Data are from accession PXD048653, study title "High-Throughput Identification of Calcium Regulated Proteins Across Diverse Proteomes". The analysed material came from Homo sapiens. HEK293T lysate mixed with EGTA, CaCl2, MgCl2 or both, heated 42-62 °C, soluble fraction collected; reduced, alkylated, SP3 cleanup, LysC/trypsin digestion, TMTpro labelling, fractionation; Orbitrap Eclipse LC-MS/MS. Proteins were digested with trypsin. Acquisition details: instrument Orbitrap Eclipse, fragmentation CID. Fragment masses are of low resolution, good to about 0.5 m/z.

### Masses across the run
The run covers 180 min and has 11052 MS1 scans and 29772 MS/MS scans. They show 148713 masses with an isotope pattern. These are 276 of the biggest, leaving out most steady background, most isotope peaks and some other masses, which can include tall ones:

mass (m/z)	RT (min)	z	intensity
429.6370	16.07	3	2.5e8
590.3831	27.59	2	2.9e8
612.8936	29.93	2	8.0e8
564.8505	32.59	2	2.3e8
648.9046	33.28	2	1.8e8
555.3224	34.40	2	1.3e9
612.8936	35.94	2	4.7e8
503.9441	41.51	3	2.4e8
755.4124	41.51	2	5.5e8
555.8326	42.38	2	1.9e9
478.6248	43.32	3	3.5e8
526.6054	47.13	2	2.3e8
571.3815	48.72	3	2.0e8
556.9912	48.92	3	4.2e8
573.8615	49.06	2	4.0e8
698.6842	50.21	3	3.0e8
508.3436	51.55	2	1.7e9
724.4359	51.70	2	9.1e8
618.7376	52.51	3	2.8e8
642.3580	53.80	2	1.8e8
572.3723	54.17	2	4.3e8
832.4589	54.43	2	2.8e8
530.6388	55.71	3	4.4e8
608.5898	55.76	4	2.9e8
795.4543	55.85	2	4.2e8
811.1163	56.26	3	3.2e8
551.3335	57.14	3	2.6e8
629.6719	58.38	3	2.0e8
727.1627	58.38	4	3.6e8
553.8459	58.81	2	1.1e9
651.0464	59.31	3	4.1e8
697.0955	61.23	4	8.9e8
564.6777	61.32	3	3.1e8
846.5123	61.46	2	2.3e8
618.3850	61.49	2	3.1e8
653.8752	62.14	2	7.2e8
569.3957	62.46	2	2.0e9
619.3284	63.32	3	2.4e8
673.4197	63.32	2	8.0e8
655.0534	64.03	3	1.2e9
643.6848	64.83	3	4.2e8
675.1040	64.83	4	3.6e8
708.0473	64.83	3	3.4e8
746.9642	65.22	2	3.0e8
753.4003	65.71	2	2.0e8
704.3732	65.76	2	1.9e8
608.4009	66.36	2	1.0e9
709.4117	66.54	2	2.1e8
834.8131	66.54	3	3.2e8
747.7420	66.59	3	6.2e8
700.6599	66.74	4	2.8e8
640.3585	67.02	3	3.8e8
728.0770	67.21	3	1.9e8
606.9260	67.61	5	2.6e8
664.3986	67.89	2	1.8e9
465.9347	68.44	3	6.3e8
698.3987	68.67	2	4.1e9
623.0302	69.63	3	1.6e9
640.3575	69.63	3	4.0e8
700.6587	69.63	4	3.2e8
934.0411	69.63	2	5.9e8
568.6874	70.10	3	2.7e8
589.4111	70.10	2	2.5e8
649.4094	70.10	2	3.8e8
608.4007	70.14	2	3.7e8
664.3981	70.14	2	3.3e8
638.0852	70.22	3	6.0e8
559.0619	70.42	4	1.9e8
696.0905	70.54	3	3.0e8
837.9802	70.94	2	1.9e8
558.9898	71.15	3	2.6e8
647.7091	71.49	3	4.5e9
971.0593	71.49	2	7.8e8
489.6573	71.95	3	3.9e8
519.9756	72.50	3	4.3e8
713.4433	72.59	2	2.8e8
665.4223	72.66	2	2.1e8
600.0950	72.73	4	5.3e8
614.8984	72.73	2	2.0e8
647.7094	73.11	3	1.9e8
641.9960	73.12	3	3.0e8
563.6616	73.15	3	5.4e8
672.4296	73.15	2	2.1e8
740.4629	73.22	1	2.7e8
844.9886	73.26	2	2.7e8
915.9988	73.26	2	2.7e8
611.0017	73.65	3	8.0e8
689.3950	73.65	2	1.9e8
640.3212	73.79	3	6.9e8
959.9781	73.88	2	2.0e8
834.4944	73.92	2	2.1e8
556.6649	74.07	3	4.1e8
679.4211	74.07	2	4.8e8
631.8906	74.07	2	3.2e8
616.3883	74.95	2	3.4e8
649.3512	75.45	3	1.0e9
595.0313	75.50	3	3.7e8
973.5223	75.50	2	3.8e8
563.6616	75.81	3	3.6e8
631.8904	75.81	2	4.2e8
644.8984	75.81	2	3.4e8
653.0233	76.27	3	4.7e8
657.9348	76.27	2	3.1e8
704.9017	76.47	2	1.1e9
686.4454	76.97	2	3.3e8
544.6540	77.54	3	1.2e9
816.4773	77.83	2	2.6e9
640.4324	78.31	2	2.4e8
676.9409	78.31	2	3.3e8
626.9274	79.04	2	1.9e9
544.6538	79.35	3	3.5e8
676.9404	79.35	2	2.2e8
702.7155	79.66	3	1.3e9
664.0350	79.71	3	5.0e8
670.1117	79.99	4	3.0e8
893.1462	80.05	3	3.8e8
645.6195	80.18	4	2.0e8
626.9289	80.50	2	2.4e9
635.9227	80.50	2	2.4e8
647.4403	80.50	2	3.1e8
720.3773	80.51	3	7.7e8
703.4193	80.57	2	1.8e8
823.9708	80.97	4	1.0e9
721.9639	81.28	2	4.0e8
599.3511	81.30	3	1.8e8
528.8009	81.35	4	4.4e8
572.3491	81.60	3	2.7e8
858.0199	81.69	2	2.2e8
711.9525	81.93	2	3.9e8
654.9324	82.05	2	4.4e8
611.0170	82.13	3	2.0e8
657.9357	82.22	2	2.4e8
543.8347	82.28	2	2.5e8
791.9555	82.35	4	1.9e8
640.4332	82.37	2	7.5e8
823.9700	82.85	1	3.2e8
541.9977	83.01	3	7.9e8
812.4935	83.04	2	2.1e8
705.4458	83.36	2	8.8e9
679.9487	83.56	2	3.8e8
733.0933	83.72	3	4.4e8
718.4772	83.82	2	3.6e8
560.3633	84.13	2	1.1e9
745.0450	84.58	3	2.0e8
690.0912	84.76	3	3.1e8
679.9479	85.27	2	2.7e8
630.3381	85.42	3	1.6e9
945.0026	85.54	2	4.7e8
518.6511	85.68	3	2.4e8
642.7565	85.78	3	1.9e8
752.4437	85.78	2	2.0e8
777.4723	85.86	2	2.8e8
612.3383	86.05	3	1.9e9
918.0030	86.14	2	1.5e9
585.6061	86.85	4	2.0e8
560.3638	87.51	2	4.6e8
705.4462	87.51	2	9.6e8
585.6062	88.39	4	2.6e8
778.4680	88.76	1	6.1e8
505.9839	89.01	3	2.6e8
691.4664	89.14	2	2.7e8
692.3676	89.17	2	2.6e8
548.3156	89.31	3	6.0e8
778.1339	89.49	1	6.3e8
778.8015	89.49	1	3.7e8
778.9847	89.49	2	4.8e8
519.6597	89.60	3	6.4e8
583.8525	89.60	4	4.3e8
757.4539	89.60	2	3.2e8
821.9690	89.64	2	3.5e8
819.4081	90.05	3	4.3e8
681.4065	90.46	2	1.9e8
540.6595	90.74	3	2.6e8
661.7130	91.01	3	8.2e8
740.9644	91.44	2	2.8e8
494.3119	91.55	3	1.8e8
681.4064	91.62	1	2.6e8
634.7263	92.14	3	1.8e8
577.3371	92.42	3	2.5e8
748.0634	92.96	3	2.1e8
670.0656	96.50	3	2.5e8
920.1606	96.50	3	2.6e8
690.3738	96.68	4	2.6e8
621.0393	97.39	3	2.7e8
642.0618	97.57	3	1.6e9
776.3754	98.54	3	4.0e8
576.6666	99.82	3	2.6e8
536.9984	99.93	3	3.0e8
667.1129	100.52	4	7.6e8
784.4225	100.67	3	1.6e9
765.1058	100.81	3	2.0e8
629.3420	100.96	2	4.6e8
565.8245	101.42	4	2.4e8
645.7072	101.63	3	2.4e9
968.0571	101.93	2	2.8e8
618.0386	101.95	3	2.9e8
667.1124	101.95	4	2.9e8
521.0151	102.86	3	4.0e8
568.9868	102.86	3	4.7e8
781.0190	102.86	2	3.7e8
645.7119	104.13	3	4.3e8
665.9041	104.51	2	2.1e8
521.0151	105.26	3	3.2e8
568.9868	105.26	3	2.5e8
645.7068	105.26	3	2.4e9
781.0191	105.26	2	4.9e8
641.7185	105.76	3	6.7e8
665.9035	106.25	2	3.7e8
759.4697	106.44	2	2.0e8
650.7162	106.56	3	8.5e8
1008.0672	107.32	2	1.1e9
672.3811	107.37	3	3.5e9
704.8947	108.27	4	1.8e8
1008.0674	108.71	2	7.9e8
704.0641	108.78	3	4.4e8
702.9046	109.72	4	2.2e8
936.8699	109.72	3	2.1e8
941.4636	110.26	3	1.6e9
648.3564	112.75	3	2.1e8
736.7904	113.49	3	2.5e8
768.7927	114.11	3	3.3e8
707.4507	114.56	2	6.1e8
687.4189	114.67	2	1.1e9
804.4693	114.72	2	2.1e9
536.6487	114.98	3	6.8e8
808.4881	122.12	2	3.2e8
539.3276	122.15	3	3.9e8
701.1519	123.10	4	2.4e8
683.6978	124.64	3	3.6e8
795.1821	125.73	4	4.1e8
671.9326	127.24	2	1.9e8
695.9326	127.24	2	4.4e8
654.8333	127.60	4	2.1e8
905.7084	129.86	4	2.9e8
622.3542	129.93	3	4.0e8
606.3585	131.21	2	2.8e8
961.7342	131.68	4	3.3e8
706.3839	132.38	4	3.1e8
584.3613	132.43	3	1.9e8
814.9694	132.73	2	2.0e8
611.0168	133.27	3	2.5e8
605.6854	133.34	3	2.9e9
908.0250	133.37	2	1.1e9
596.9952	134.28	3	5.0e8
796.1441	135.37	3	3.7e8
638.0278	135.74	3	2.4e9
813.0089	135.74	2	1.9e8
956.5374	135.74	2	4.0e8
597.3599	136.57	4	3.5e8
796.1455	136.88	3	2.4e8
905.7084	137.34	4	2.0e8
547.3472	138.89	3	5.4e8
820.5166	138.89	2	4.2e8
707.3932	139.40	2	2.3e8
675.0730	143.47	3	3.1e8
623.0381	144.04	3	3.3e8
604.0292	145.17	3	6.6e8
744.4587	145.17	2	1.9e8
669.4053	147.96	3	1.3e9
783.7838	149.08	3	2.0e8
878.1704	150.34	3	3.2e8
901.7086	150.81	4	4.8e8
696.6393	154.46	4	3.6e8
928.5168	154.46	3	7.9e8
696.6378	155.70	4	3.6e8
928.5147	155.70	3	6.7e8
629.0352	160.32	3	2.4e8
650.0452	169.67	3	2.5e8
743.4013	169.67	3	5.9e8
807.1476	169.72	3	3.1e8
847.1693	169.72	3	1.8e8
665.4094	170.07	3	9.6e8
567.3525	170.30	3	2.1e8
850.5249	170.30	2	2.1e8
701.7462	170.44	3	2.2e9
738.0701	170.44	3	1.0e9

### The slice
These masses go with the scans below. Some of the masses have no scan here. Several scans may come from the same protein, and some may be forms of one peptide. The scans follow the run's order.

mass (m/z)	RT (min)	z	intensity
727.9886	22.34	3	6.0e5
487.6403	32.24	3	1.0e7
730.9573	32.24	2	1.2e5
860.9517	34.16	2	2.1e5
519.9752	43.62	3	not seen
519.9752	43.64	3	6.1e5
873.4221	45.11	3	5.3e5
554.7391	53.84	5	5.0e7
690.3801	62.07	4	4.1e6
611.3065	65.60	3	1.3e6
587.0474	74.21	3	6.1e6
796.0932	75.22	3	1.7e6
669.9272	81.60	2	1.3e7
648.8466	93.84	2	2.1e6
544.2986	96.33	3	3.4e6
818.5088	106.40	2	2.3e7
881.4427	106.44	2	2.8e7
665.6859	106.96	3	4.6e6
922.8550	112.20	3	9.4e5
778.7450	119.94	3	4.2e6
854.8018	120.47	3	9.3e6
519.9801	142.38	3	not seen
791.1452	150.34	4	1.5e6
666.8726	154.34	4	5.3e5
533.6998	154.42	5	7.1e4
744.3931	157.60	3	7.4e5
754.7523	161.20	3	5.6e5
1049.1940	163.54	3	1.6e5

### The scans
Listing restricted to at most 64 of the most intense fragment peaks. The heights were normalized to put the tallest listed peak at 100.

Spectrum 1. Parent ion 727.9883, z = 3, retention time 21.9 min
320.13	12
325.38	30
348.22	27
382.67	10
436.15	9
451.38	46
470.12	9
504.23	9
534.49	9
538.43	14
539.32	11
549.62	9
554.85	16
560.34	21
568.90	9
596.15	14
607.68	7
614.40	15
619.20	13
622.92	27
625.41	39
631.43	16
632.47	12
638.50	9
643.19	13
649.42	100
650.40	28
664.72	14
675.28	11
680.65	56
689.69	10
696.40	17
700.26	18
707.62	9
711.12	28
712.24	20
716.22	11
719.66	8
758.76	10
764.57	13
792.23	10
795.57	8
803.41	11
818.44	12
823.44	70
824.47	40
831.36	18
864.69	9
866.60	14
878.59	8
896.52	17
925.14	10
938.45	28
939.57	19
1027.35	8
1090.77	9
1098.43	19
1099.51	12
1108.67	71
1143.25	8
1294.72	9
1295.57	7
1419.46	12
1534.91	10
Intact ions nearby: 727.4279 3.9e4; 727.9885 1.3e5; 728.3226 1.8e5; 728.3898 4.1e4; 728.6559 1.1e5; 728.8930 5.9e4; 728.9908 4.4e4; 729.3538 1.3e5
Fragment matches: 325.38 = y3++, 451.38 = y1, 549.62 = b7++, 622.92 = y7++, 631.43 = y3-H2O, 649.42 = y3, 650.40 = y3 isotope, 680.65 = y8++, 696.40 = a4, 764.57 = y4, 795.57 = a5, 823.44 = b5, 824.47 = b5 isotope, 866.60 = b12++, 938.45 = b6, 939.57 = b6 isotope, 1098.43 = b7, 1099.51 = b7 isotope
Interpretation: [TMTpro]-SDC[Carbamidomethyl]GVDC[Carbamidomethyl]C[Carbamidomethyl]C[Carbamidomethyl]DPTK[TMTpro]
Match confidence: 99%
Protein: Chromosome-associated kinesin KIF4A (KIF4A, O95239)

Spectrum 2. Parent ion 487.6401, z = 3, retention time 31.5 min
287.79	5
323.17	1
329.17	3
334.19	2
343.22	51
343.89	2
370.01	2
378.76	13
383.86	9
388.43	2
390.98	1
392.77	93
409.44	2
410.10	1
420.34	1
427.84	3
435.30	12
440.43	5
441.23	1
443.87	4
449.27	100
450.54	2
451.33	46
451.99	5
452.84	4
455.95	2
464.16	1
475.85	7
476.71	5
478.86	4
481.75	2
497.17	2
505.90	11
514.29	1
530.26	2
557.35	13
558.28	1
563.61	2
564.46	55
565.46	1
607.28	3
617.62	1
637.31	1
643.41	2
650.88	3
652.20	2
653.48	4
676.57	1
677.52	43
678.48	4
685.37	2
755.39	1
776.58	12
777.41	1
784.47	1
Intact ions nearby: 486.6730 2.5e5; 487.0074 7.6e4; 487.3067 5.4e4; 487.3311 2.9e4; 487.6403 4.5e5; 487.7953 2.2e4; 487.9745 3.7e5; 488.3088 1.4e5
Fragment matches: 343.22 = b3++, 383.86 = b4-H2O++, 392.77 = b4++, 449.27 = b5++, 451.33 = y1, 505.90 = b6++, 557.35 = b2, 558.28 = b2 isotope, 564.46 = y2, 565.46 = y2 isotope, 677.52 = y3, 678.48 = y3 isotope, 685.37 = b3, 776.58 = y4, 777.41 = y4 isotope
Interpretation: [TMTpro]-DHQVLIK[TMTpro]
Match confidence: 99%
Protein: Quinone oxidoreductase (CRYZ, Q08257)

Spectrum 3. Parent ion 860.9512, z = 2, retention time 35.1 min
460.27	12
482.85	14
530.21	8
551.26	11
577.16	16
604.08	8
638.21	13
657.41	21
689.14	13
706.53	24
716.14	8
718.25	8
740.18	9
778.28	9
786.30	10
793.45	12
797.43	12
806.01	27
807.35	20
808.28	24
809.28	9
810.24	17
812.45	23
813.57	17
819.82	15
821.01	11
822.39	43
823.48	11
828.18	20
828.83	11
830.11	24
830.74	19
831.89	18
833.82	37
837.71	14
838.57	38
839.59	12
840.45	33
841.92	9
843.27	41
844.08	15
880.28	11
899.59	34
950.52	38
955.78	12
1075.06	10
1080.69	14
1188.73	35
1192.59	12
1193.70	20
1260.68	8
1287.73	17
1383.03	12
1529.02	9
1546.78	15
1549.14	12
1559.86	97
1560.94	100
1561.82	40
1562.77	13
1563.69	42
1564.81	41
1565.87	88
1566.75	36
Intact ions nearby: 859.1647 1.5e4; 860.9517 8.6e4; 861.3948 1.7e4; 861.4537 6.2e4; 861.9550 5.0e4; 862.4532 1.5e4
Fragment matches: 657.41 = y5, 822.39 = b4, 823.48 = b4 isotope, 899.59 = y7, 950.52 = b5, 1188.73 = y9, 1192.59 = b7, 1287.73 = y10, 1546.78 = b10
Interpretation: [TMTpro]-EVC[Carbamidomethyl]EQNQQLLR
Match confidence: 90%
Protein: Chromosome-associated kinesin KIF4A (KIF4A, O95239)

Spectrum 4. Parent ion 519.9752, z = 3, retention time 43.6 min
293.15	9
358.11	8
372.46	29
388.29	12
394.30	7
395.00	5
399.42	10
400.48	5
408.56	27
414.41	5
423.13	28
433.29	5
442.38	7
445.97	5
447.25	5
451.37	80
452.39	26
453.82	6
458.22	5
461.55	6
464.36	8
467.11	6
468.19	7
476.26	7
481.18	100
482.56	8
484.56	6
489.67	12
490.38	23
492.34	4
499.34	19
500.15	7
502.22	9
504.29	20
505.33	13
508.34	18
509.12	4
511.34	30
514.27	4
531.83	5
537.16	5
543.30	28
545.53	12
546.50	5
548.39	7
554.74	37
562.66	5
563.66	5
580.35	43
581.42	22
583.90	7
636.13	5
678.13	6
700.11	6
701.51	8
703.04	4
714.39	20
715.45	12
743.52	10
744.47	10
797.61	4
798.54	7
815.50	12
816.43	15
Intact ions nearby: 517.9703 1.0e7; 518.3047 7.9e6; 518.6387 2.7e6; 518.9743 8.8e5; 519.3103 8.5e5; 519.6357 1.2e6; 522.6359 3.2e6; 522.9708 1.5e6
Fragment matches: 372.46 = y3++, 399.42 = b5-H2O++, 408.56 = b5++, 451.37 = y1, 452.39 = y1 isotope, 476.26 = a2, 504.29 = b2, 545.53 = b7-H2O++, 554.74 = b7++, 580.35 = y2, 581.42 = y2 isotope, 714.39 = b4, 743.52 = y3, 815.50 = b5
Interpretation: [TMTpro]-QAPLTYEK[TMTpro]
Match confidence: 99%
Protein: AT-rich interactive domain-containing protein 1A (ARID1A, O14497)

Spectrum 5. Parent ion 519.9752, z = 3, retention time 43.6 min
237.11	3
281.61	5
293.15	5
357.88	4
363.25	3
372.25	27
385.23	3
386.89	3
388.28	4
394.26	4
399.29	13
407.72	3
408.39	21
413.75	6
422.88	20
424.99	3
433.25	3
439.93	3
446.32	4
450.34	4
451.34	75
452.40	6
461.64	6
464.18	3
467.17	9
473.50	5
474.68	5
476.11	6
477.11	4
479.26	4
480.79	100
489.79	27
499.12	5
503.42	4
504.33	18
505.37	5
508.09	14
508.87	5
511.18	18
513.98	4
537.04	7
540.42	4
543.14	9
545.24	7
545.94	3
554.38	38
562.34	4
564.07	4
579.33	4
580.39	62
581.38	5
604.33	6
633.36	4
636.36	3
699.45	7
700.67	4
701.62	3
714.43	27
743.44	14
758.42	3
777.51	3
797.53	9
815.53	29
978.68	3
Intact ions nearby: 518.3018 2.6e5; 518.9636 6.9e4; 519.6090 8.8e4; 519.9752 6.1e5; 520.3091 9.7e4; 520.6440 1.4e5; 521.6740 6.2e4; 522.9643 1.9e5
The same precursor as scan 4 and at about the same time. Shared peaks include that scan's b4, b5, b5++, b7++, y1, y2, y3 and y3++.
Fragment matches: 372.25 = y3++, 399.29 = b5-H2O++, 408.39 = b5++, 422.88 = y4++, 433.25 = b1, 451.34 = y1, 452.40 = y1 isotope, 479.26 = y5++, 480.79 = b6-H2O++, 489.79 = b6++, 504.33 = b2, 505.37 = b2 isotope, 554.38 = b7++, 562.34 = y2-H2O, 580.39 = y2, 581.38 = y2 isotope, 714.43 = b4, 743.44 = y3, 797.53 = b5-H2O, 815.53 = b5, 978.68 = b6
Interpretation: [TMTpro]-QAPLTYEK[TMTpro]
Match confidence: 99%
Protein: AT-rich interactive domain-containing protein 1A (ARID1A, O14497)

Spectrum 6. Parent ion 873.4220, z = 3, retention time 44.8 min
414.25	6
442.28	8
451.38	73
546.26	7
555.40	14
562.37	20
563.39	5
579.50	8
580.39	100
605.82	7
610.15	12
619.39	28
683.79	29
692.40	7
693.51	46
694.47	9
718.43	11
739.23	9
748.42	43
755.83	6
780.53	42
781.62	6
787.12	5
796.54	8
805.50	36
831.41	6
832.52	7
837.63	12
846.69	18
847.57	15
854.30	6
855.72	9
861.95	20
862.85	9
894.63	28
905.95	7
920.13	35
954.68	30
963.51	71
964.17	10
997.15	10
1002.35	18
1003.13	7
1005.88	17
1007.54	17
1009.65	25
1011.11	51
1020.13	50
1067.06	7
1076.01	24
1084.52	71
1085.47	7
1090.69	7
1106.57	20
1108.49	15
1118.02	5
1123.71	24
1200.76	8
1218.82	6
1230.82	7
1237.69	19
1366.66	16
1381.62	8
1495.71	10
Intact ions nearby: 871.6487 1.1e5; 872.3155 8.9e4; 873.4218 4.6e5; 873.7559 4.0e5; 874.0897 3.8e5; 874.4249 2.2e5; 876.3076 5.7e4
Fragment matches: 414.25 = a1, 442.28 = b1, 451.38 = y1, 555.40 = b2, 562.37 = y2-H2O or y7++, 580.39 = y2, 619.39 = b7++, 683.79 = b8++, 693.51 = y3, 694.47 = y3 isotope, 718.43 = b3, 748.42 = b9++, 755.83 = y10++, 780.53 = y4, 781.62 = y4 isotope, 796.54 = b10-H2O++, 805.50 = b10++, 894.63 = y5, 920.13 = b12++, 954.68 = b13-H2O++, 963.51 = b13++, 1007.54 = b5, 1009.65 = y6, 1011.11 = b14-H2O++, 1020.13 = b14++, 1084.52 = b15++, 1090.69 = b6-H2O, 1106.57 = y7-NH3, 1108.49 = b6, 1123.71 = y7, 1237.69 = b7, 1366.66 = b8, 1381.62 = y9, 1495.71 = b9
Interpretation: [TMTpro]-HLYEC[Carbamidomethyl]TEEENDNSLEK[TMTpro]
Match confidence: 99%
Protein: GATOR2 complex protein MIOS (MIOS, Q9NXC5)

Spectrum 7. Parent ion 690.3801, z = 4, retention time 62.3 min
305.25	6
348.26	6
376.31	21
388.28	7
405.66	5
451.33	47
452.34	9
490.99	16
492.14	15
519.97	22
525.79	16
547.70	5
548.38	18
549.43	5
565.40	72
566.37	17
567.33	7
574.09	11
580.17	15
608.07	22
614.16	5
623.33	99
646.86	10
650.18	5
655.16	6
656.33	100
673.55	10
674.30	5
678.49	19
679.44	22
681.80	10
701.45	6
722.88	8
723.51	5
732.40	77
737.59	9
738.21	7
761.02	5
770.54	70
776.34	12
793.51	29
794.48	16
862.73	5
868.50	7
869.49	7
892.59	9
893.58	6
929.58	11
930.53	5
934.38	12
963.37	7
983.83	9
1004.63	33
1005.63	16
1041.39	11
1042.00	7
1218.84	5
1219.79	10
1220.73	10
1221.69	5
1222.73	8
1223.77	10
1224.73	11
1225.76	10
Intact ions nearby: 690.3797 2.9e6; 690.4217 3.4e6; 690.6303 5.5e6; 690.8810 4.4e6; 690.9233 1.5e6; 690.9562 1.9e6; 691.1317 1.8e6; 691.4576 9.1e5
Fragment matches: 348.26 = a1, 376.31 = b1, 451.33 = y1, 452.34 = y1 isotope, 490.99 = b4++, 525.79 = b9+++, 548.38 = b3, 549.43 = b3 isotope, 565.40 = y2, 566.37 = y2 isotope, 580.17 = b10+++, 608.07 = b6++, 623.33 = b11+++, 656.33 = b12+++, 673.55 = b7++, 678.49 = y3, 732.40 = b14+++, 737.59 = b8++, 793.51 = y4, 794.48 = y4 isotope, 892.59 = y5, 893.58 = y5 isotope, 934.38 = b11++, 983.83 = b12++, 1004.63 = y6-NH3, 1005.63 = y6-NH3 isotope, 1041.39 = b13++
Interpretation: [TMTpro]-AGDK[TMTpro]PHMQTYEVDLNK[TMTpro]
Match confidence: 99%
Protein: Succinate dehydrogenase [ubiquinone] iron-sulfur subunit, mitochondrial (SDHB, P21912)

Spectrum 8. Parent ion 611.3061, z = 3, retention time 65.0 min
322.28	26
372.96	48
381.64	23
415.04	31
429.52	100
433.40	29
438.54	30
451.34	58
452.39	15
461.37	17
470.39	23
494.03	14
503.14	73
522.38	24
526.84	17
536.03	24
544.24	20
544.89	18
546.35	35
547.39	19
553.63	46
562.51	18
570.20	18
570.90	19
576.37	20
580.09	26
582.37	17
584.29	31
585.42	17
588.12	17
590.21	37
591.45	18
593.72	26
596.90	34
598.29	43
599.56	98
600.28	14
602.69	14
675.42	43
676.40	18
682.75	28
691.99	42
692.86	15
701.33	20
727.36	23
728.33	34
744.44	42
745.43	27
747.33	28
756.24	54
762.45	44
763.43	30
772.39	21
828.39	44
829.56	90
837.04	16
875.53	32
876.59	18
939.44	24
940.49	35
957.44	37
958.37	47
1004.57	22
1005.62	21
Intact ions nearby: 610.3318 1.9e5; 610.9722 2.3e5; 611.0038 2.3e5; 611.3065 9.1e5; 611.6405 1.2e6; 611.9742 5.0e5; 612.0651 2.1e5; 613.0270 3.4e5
Fragment matches: 322.28 = y2, 415.04 = y6++, 451.34 = y3, 452.39 = y3 isotope, 503.14 = b6++, 536.03 = y8++, 546.35 = b2, 553.63 = b7++, 598.29 = y4, 675.42 = b3, 676.40 = b3 isotope, 727.36 = y5, 744.44 = b4-H2O, 756.24 = b10++, 762.45 = b4, 828.39 = y6, 829.56 = b11++, 875.53 = b5, 876.59 = b5 isotope, 939.44 = y7-H2O, 957.44 = y7, 1004.57 = b6
Interpretation: [TMTpro]-QIESLETEM[Oxidation]EFR
Match confidence: 99%
Protein: Chromosome-associated kinesin KIF4A (KIF4A, O95239)

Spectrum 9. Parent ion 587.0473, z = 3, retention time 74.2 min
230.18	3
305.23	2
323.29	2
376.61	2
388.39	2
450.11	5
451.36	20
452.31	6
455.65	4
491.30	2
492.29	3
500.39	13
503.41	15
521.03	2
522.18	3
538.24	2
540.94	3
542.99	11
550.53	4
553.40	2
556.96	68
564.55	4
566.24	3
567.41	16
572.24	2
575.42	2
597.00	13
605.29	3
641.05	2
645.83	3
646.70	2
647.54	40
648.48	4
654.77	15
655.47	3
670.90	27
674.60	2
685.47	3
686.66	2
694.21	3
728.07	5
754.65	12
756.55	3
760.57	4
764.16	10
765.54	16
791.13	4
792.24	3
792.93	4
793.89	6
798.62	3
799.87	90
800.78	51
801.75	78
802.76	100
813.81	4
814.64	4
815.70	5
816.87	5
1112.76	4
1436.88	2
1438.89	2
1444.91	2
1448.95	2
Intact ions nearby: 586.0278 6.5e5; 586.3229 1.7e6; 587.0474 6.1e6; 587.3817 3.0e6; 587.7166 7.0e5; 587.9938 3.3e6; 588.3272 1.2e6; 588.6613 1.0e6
Fragment matches: 451.36 = y1, 500.39 = b3++, 550.53 = y2, 556.96 = b4++, 567.41 = b2, 647.54 = y3, 648.48 = y3 isotope, 654.77 = y6++ or b6++, 760.57 = y4, 1112.76 = b4
Interpretation: [TMTpro]-FDK[TMTpro]LPVK[TMTpro]
Match confidence: 99%
Protein: AT-rich interactive domain-containing protein 1A (ARID1A, O14497)

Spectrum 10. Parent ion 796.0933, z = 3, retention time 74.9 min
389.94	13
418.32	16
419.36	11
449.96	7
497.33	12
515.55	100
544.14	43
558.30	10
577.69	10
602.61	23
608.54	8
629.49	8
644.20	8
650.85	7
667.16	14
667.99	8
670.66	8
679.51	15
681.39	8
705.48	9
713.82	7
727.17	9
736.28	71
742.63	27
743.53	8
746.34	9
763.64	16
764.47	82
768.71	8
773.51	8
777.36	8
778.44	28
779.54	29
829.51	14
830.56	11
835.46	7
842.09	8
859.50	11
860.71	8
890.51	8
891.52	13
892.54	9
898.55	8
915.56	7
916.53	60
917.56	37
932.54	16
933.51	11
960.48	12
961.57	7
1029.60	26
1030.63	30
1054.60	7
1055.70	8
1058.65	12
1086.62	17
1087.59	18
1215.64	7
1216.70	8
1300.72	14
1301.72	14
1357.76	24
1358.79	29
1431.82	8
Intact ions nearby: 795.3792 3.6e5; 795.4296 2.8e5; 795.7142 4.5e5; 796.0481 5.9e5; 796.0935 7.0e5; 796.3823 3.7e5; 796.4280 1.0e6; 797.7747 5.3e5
Fragment matches: 389.94 = y8++, 418.32 = b1, 497.33 = y5, 515.55 = y11++, 544.14 = y12++, 608.54 = y13++, 629.49 = b3, 644.20 = y14++, 650.85 = b10++, 679.51 = b11++, 681.39 = y7, 736.28 = y16++, 742.63 = b4, 743.53 = b4 isotope, 778.44 = y8, 779.54 = y17++, 829.51 = b5, 835.46 = y9, 898.55 = b6-H2O, 915.56 = y10-NH3, 916.53 = b6, 917.56 = b6 isotope, 932.54 = y10, 933.51 = y10 isotope, 1029.60 = y11, 1086.62 = y12, 1215.64 = y13, 1300.72 = b10, 1301.72 = b10 isotope, 1357.76 = b11
Interpretation: [TMTpro]-LPNLSSPSAEGPPGPPSGPAPR
Match confidence: 99%
Protein: Target of Myb1 membrane trafficking protein (TOM1, O60784)

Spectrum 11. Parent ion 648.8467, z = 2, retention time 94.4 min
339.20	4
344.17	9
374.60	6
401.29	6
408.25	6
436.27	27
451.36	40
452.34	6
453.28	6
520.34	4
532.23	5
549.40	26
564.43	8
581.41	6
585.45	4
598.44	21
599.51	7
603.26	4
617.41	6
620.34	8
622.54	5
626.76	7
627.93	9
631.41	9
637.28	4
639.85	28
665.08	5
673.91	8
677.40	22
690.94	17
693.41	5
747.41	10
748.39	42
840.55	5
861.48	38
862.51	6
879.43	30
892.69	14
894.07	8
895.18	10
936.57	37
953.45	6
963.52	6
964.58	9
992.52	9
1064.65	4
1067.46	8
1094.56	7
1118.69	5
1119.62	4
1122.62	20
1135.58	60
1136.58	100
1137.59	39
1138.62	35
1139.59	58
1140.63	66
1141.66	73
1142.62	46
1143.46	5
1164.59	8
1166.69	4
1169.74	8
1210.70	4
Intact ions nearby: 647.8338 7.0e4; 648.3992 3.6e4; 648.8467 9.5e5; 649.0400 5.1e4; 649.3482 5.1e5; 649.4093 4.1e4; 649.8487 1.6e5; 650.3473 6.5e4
Fragment matches: 344.17 = y2-NH3, 401.29 = y3-NH3, 408.25 = a1, 436.27 = b1, 532.23 = y4-NH3, 549.40 = b2, 603.26 = y5-NH3, 620.34 = y5, 639.85 = precursor-H2O++, 677.40 = b3, 748.39 = y6, 861.48 = y7, 879.43 = b5, 936.57 = b6, 1094.56 = a7, 1122.62 = b7
Interpretation: [TMTpro]-MLQAMGWR
Match confidence: 99%
Protein: RNA-binding protein 5 (RBM5, P52756)

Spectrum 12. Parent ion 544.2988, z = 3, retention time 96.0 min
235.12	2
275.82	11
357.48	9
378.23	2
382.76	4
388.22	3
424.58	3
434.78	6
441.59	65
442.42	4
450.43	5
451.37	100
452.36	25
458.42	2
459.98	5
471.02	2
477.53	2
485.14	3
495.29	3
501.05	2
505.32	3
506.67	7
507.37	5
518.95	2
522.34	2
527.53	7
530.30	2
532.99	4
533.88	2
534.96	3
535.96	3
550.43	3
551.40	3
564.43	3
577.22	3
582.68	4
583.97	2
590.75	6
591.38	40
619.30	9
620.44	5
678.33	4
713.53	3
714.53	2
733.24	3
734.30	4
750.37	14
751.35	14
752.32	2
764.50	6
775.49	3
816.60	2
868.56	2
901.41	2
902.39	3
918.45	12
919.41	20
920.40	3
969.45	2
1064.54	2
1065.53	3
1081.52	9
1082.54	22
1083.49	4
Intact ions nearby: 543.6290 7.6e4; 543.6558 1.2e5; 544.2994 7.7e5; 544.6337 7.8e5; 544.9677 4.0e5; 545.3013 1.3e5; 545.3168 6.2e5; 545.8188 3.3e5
Fragment matches: 275.82 = y2++, 357.48 = y3++, 441.59 = y5++, 451.37 = y1, 452.36 = y1 isotope, 505.32 = b4, 550.43 = y2, 619.30 = b5, 713.53 = y3, 750.37 = b6, 901.41 = b8-NH3, 918.45 = b8, 1081.52 = b9
Interpretation: LYDLNMPAYVK[TMTpro]
Match confidence: 99%
Protein: SH2/SH3 adapter protein NCK1 (NCK1, P16333)

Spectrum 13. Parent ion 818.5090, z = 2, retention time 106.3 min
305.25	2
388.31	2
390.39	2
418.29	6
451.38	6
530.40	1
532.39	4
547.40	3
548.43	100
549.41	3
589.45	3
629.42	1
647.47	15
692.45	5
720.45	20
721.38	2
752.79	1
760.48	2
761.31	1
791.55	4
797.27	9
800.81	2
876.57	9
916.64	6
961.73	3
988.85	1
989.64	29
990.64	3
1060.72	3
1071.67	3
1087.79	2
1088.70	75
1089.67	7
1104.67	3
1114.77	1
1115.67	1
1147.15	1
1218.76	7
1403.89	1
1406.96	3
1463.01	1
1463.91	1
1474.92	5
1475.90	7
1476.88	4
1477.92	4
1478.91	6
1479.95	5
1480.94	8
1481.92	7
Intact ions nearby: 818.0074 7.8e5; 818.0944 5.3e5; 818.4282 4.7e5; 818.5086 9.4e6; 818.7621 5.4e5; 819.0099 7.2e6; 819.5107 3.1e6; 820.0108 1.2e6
Fragment matches: 390.39 = a1, 418.29 = b1, 451.38 = y1, 530.40 = y2-H2O, 532.39 = b2, 548.43 = y2, 549.41 = y2 isotope, 589.45 = b3, 647.47 = y3, 692.45 = a4, 720.45 = b4, 721.38 = b4 isotope, 760.48 = y4, 761.31 = y4 isotope, 791.55 = a5, 876.57 = b6, 916.64 = y6, 989.64 = b7, 990.64 = b7 isotope, 1060.72 = a8, 1071.67 = b8-NH3, 1088.70 = b8, 1089.67 = b8 isotope, 1104.67 = y8, 1218.76 = y9
Interpretation: [TMTpro]-INGMVGLVPK[TMTpro]
Match confidence: 99%
Protein: SH2/SH3 adapter protein NCK1 (NCK1, P16333)

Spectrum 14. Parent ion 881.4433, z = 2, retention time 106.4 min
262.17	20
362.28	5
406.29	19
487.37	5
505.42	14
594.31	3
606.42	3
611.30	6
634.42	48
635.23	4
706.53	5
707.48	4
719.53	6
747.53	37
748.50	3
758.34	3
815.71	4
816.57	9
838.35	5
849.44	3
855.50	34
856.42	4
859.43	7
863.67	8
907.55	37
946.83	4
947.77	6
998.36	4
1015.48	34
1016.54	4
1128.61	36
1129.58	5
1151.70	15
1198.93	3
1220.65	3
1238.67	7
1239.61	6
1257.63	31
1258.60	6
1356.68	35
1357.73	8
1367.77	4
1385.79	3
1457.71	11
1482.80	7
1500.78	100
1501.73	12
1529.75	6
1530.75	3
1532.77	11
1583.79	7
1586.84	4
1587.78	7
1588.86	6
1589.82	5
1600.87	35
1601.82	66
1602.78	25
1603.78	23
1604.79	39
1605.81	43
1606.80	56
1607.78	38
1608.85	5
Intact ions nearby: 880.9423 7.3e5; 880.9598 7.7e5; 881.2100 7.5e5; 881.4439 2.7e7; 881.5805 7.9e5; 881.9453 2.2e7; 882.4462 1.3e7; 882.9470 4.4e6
Fragment matches: 262.17 = y2, 406.29 = b1, 487.37 = b2-H2O, 505.42 = b2, 594.31 = y5-NH3, 606.42 = a3, 611.30 = y5, 634.42 = b3, 635.23 = b3 isotope, 719.53 = a4, 747.53 = b4, 748.50 = b4 isotope, 758.34 = y6, 838.35 = y7-NH3, 855.50 = y7, 856.42 = y7 isotope, 907.55 = b5, 1015.48 = y8, 1016.54 = y8 isotope, 1128.61 = y9, 1129.58 = y9 isotope, 1151.70 = b7, 1220.65 = b8-H2O, 1238.67 = b8, 1257.63 = y10, 1258.60 = y10 isotope, 1356.68 = y11, 1367.77 = b9-H2O, 1385.79 = b9, 1482.80 = b10-H2O, 1500.78 = b10, 1501.73 = b10 isotope, 1587.78 = b11, 1588.86 = b11 isotope
Interpretation: [TMTpro]-TVEIC[Carbamidomethyl]PFSFDSR
Match confidence: 99%
Protein: Targeting protein for Xklp2 (TPX2, Q9ULW0)

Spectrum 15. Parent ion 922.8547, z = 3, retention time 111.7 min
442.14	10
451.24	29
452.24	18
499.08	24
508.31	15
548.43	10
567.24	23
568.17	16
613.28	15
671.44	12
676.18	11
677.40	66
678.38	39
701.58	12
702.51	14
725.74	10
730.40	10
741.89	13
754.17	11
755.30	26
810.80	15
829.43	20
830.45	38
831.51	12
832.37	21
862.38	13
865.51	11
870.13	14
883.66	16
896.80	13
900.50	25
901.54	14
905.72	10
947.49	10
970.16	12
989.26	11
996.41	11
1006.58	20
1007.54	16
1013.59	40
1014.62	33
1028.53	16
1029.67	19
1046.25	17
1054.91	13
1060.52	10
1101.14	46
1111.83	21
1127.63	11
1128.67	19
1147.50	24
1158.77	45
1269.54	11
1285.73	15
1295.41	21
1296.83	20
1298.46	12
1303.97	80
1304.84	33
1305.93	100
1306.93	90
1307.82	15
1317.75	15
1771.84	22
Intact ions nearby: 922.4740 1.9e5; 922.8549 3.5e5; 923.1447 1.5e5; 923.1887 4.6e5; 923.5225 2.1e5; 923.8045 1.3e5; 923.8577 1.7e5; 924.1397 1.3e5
Fragment matches: 451.24 = y1, 499.08 = y3++, 567.24 = b2, 677.40 = y6++, 702.51 = a3, 730.40 = b3, 741.89 = y7++, 829.43 = b4, 865.51 = y2-H2O, 870.13 = y9++, 883.66 = y2, 900.50 = b5, 901.54 = b5 isotope, 1028.53 = b6, 1111.83 = y4, 1158.77 = b14++, 1285.73 = b8
Interpretation: [TMTpro]-FDYVAQQEQELDIK[TMTpro]K[TMTpro]
Match confidence: 99%
Protein: SH2/SH3 adapter protein NCK1 (NCK1, P16333)

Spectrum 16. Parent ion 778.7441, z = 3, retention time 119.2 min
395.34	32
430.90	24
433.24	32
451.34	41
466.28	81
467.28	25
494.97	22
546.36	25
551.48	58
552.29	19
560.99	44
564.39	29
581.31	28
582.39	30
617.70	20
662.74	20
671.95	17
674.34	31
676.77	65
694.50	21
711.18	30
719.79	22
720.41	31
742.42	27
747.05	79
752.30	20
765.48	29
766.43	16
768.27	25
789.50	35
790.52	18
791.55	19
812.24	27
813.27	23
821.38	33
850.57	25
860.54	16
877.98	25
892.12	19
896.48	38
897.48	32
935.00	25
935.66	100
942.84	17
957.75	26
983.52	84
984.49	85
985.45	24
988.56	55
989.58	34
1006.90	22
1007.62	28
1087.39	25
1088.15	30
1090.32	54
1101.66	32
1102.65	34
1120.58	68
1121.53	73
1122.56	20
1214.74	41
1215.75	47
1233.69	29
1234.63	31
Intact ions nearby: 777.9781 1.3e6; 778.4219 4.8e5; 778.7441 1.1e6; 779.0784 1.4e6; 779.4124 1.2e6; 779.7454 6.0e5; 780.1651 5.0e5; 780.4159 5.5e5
Fragment matches: 433.24 = b1, 466.28 = y4, 467.28 = y4 isotope, 494.97 = b6++, 546.36 = b2, 560.99 = y10++, 581.31 = y5, 617.70 = y11++, 674.34 = y12++ or b3, 676.77 = b9++, 694.50 = y6, 719.79 = b10++, 765.48 = y7, 766.43 = y7 isotope, 789.50 = b4, 790.52 = b4 isotope, 821.38 = b12++, 860.54 = b5, 877.98 = b13++, 896.48 = y8, 935.00 = b14++, 983.52 = y9, 988.56 = b6, 989.58 = b6 isotope, 1101.66 = b7, 1120.58 = y10, 1214.74 = b8, 1233.69 = y11
Interpretation: [TMTpro]-QLQDAQILHSMAIDSGFR
Match confidence: 99%
Protein: tRNA wybutosine-synthesizing protein 3 homolog (TYW3, Q6IPR3)

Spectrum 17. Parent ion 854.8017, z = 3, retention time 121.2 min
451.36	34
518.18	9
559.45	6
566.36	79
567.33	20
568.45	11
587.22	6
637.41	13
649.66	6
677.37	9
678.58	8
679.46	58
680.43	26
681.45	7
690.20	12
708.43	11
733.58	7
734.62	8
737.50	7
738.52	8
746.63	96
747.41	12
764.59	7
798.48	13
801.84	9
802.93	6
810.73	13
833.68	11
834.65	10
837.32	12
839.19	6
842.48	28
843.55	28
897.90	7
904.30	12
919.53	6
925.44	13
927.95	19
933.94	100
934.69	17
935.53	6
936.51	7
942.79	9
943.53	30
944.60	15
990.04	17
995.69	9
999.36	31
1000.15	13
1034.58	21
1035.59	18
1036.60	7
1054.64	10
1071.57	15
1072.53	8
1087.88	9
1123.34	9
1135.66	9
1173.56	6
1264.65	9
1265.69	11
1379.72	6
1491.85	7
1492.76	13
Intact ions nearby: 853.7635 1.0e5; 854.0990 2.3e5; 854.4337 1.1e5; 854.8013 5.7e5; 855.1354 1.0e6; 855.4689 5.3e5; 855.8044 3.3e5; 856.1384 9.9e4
Fragment matches: 451.36 = y1, 559.45 = b9-H2O++, 566.36 = y2, 567.33 = y2 isotope, 677.37 = b4, 679.46 = y3, 680.43 = y3 isotope, 690.20 = b11++, 737.50 = b12-H2O++, 746.63 = b12++, 764.59 = b5, 810.73 = b13++, 842.48 = y4, 925.44 = y5-H2O, 943.53 = y5, 944.60 = y5 isotope, 990.04 = b16-H2O++, 999.36 = b16++, 1034.58 = b8, 1054.64 = y6-NH3, 1071.57 = y6, 1072.53 = y6 isotope, 1135.66 = b9, 1264.65 = b10, 1491.85 = b12
Interpretation: [TMTpro]-TGLTSGNVTENLQTYIDK[TMTpro]
Match confidence: 99%
Protein: ATPase PAAT (PAAT, Q9H8K7)

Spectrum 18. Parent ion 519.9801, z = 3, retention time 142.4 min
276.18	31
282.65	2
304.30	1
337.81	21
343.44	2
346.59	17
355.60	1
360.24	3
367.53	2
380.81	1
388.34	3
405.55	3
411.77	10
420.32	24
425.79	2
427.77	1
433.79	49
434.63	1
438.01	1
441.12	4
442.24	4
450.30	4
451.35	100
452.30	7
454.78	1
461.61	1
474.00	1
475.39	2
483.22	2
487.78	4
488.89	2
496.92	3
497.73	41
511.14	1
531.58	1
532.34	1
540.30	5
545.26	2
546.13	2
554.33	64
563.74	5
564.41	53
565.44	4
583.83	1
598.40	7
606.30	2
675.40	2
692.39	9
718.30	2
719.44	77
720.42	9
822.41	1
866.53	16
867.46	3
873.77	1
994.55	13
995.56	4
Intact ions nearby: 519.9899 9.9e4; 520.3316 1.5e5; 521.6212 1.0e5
Fragment matches: 346.59 = y3++, 420.32 = b1 or y4++, 433.79 = b4++, 451.35 = y1, 452.30 = y1 isotope, 497.73 = b5++, 554.33 = b6++, 564.41 = y2, 565.44 = y2 isotope, 606.30 = b2, 692.39 = y3, 719.44 = b3, 720.42 = b3 isotope, 866.53 = b4, 867.46 = b4 isotope, 994.55 = b5, 995.56 = b5 isotope
Interpretation: [TMTpro]-DWIFQLK[TMTpro]
Match confidence: 99%
Protein: Netrin receptor UNC5B (UNC5B, Q8IZJ1)

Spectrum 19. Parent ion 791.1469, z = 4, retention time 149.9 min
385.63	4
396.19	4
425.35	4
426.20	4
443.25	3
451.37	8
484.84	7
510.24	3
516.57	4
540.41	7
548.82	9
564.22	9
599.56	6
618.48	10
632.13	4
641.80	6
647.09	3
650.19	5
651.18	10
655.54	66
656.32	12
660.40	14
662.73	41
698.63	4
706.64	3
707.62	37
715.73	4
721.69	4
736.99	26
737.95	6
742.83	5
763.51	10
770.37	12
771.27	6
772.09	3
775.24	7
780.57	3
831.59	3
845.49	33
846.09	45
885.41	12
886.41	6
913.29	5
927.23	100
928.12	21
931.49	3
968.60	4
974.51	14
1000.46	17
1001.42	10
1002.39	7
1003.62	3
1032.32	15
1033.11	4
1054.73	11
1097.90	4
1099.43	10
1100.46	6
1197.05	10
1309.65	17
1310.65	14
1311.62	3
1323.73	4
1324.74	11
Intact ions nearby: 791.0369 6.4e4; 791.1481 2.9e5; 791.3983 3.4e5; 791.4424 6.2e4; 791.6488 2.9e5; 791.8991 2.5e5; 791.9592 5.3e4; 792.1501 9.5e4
Fragment matches: 443.25 = y7++, 484.84 = b7++, 510.24 = y4, 548.82 = b8++, 599.56 = b9++, 655.54 = y11++, 707.62 = b11++, 736.99 = y12++, 770.37 = y6, 771.27 = y6 isotope, 845.49 = b13++, 885.41 = y7, 886.41 = y7 isotope, 927.23 = b14++, 968.60 = b7, 1000.46 = y8, 1001.42 = y8 isotope, 1032.32 = b16++, 1099.43 = y9, 1100.46 = y9 isotope, 1197.05 = b19++, 1309.65 = y11, 1310.65 = y11 isotope
Interpretation: [TMTpro]-HGGLSLVQTTDYIYPIVDDPYMM[Oxidation]GR
Match confidence: 50%
Alternative assignments: [TMTpro]-HGGLSLVQTTDYIYPIVDDPYM[Oxidation]MGR, probability 45%
Protein: Selenide, water dikinase 1 (SEPHS1, P49903)

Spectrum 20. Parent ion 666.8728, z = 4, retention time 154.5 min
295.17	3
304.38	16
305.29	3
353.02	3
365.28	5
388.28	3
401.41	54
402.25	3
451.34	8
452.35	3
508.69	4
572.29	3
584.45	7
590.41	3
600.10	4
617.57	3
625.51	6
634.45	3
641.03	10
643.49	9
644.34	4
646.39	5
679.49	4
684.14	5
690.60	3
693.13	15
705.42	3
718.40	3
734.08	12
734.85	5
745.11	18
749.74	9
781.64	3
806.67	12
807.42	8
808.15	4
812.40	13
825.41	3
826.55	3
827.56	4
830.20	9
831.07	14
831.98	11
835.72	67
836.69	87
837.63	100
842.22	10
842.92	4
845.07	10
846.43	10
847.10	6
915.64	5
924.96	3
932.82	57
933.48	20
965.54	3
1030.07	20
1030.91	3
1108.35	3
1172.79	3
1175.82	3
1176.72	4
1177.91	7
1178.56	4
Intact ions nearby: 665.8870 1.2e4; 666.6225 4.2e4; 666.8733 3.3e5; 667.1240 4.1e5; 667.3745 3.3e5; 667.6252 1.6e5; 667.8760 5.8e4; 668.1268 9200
Fragment matches: 304.38 = y2++, 401.41 = b4++, 451.34 = y1, 452.35 = y1 isotope, 590.41 = y2-NH3, 641.03 = y8++, 643.49 = b8++, 690.60 = y9++, 693.13 = b9++, 705.42 = y3-NH3, 734.08 = y10++, 749.74 = b10++, 806.67 = b11++, 807.42 = y11++, 835.72 = y4, 842.22 = b12++, 915.64 = b13++, 932.82 = y13++, 965.54 = y5-NH3
Interpretation: [TMTpro]-RQPDSYFSVLNAFIDRK[TMTpro]
Match confidence: 99%
Protein: Cysteine protease ATG4B (ATG4B, Q9Y4P1)

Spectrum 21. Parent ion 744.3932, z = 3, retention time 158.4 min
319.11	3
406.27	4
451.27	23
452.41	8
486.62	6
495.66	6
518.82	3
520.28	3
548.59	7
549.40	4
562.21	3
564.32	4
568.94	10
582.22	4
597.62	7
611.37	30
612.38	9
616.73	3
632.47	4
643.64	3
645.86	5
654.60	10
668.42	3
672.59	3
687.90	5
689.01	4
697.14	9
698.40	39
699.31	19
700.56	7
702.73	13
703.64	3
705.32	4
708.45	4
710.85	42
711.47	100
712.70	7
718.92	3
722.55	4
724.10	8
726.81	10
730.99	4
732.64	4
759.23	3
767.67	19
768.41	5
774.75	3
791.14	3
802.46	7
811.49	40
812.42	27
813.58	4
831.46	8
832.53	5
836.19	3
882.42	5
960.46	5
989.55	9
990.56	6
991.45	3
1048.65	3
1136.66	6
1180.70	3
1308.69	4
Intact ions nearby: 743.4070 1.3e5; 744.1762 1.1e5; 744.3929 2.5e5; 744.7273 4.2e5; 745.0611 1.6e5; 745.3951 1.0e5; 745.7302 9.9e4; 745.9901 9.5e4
Fragment matches: 406.27 = y4++, 451.27 = y1, 452.41 = y1 isotope, 568.94 = b7++, 611.37 = y2, 612.38 = y2 isotope, 654.60 = b9++, 698.40 = y3, 699.31 = y3 isotope, 710.85 = b10++, 767.67 = b11++, 811.49 = y4, 812.42 = y4 isotope, 831.46 = b4, 832.53 = b4 isotope, 989.55 = b6, 990.56 = b6 isotope, 1136.66 = b7
Interpretation: [TMTpro]-YDTFSAFGNILSC[Carbamidomethyl]K[TMTpro]
Match confidence: 99%
Protein: Polyadenylate-binding protein 1 (PABPC1, P11940) (or a close relative)

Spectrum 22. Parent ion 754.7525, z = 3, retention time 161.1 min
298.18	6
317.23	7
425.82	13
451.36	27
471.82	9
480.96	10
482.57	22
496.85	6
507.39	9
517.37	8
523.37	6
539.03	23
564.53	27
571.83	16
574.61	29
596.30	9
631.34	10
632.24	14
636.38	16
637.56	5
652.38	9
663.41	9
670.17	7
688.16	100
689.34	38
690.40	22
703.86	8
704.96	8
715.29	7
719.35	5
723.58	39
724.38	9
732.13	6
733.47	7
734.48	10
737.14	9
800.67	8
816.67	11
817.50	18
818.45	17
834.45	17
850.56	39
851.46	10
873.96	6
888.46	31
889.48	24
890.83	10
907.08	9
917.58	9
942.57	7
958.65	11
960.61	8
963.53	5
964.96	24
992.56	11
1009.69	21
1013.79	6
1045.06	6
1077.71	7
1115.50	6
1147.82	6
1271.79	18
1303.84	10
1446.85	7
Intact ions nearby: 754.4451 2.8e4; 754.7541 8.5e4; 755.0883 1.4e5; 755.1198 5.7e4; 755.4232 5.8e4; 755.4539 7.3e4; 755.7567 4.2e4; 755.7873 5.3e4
Fragment matches: 317.23 = y3, 425.82 = b5++, 517.37 = y5, 539.03 = b7++, 631.34 = b9++, 632.24 = y6, 652.38 = b3, 688.16 = b10++, 723.58 = b11++, 733.47 = b4-H2O, 817.50 = y8, 850.56 = b5, 851.46 = b5 isotope, 888.46 = y9, 963.53 = b6, 1115.50 = y11, 1147.82 = b8
Interpretation: [TMTpro]-EM[Oxidation]AVVLLANLAQGDSLAAR
Match confidence: 99%
Protein: AT-rich interactive domain-containing protein 1A (ARID1A, O14497)

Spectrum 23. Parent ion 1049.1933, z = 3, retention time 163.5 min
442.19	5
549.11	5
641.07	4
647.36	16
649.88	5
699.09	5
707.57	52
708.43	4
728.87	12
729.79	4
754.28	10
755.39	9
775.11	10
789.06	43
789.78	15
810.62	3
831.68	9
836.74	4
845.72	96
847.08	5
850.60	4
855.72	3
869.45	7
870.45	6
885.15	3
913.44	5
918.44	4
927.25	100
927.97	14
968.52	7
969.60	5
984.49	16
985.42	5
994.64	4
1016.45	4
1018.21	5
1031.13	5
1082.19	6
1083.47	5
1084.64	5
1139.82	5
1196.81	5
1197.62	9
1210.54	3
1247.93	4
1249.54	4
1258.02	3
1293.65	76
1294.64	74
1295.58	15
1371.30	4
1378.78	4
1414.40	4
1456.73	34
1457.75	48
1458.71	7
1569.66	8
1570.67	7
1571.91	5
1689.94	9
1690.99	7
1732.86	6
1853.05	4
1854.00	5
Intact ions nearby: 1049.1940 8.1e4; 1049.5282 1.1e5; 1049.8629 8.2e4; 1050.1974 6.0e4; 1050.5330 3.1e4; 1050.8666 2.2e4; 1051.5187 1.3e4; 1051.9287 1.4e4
Fragment matches: 442.19 = b1, 647.36 = y11++, 649.88 = b10++, 707.57 = b11++, 728.87 = y12++, 754.28 = y6, 789.06 = b12++, 845.72 = b13++, 927.25 = b14++, 968.52 = b7, 969.60 = b7 isotope, 984.49 = y8, 985.42 = y8 isotope, 1083.47 = y9, 1197.62 = b9, 1293.65 = y11, 1294.64 = y11 isotope, 1456.73 = y12, 1457.75 = b23++, 1569.66 = y13, 1570.67 = y13 isotope, 1689.94 = b13, 1690.99 = b13 isotope, 1732.86 = y14, 1853.05 = b14, 1854.00 = b14 isotope
Interpretation: [TMTpro]-HGGLSLVQTTDYIYPIVDDPYMMGR
Match confidence: 99%
Protein: Selenide, water dikinase 1 (SEPHS1, P49903)

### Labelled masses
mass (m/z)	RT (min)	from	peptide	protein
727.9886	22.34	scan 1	[TMTpro]-SDC[Carbamidomethyl]GVDC[Carbamidomethyl]C[Carbamidomethyl]C[Carbamidomethyl]DPTK[TMTpro]	KIF4A
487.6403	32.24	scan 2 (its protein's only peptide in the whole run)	[TMTpro]-DHQVLIK[TMTpro]	CRYZ (rests on one peptide)
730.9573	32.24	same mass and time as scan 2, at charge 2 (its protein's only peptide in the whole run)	[TMTpro]-DHQVLIK[TMTpro]	CRYZ (rests on one peptide)
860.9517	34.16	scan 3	[TMTpro]-EVC[Carbamidomethyl]EQNQQLLR	KIF4A
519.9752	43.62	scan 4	[TMTpro]-QAPLTYEK[TMTpro]	ARID1A
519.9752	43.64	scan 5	[TMTpro]-QAPLTYEK[TMTpro]	ARID1A
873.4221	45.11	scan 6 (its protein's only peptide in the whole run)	[TMTpro]-HLYEC[Carbamidomethyl]TEEENDNSLEK[TMTpro]	MIOS (rests on one peptide)
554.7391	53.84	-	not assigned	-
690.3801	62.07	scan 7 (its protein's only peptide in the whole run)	[TMTpro]-AGDK[TMTpro]PHMQTYEVDLNK[TMTpro]	SDHB (rests on one peptide)
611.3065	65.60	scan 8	[TMTpro]-QIESLETEM[Oxidation]EFR	KIF4A
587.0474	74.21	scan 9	[TMTpro]-FDK[TMTpro]LPVK[TMTpro]	ARID1A
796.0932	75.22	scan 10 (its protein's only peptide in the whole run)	[TMTpro]-LPNLSSPSAEGPPGPPSGPAPR	TOM1 (rests on one peptide)
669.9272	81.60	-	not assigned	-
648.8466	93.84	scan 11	[TMTpro]-MLQAMGWR	RBM5
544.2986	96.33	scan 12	LYDLNMPAYVK[TMTpro]	NCK1
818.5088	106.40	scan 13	[TMTpro]-INGMVGLVPK[TMTpro]	NCK1
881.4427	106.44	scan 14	[TMTpro]-TVEIC[Carbamidomethyl]PFSFDSR	TPX2
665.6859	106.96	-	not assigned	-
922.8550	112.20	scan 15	[TMTpro]-FDYVAQQEQELDIK[TMTpro]K[TMTpro]	NCK1
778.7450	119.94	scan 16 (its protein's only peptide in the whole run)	[TMTpro]-QLQDAQILHSMAIDSGFR	TYW3 (rests on one peptide)
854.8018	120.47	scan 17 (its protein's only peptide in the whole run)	[TMTpro]-TGLTSGNVTENLQTYIDK[TMTpro]	PAAT (rests on one peptide)
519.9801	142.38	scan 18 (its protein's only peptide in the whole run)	[TMTpro]-DWIFQLK[TMTpro]	UNC5B (rests on one peptide)
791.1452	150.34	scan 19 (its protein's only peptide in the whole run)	[TMTpro]-HGGLSLVQTTDYIYPIVDDPYMM[Oxidation]GR (site uncertain)	SEPHS1 (rests on one peptide)
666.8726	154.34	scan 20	[TMTpro]-RQPDSYFSVLNAFIDRK[TMTpro]	ATG4B
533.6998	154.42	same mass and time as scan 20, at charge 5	[TMTpro]-RQPDSYFSVLNAFIDRK[TMTpro]	ATG4B
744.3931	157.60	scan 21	[TMTpro]-YDTFSAFGNILSC[Carbamidomethyl]K[TMTpro]	PABPC1 (or a close relative)
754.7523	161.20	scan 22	[TMTpro]-EM[Oxidation]AVVLLANLAQGDSLAAR	ARID1A
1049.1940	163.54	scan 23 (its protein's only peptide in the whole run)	[TMTpro]-HGGLSLVQTTDYIYPIVDDPYMMGR	SEPHS1 (rests on one peptide)

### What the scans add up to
- Scans 1, 3 and 8: 3 peptides of Chromosome-associated kinesin KIF4A (KIF4A, O95239). These scans cover residues 819-830, 975-985 and 1104-1116 of its 1232 residues.
- Scans 4, 5, 9 and 22: 3 peptides of AT-rich interactive domain-containing protein 1A (ARID1A, O14497). These scans cover residues 1809-1815, 2026-2033 and 2165-2183 of its 2285 residues.
- Scans 12, 13 and 15: 3 peptides of SH2/SH3 adapter protein NCK1 (NCK1, P16333). These scans cover residues 11-25, 104-114 and 235-244 of its 377 residues.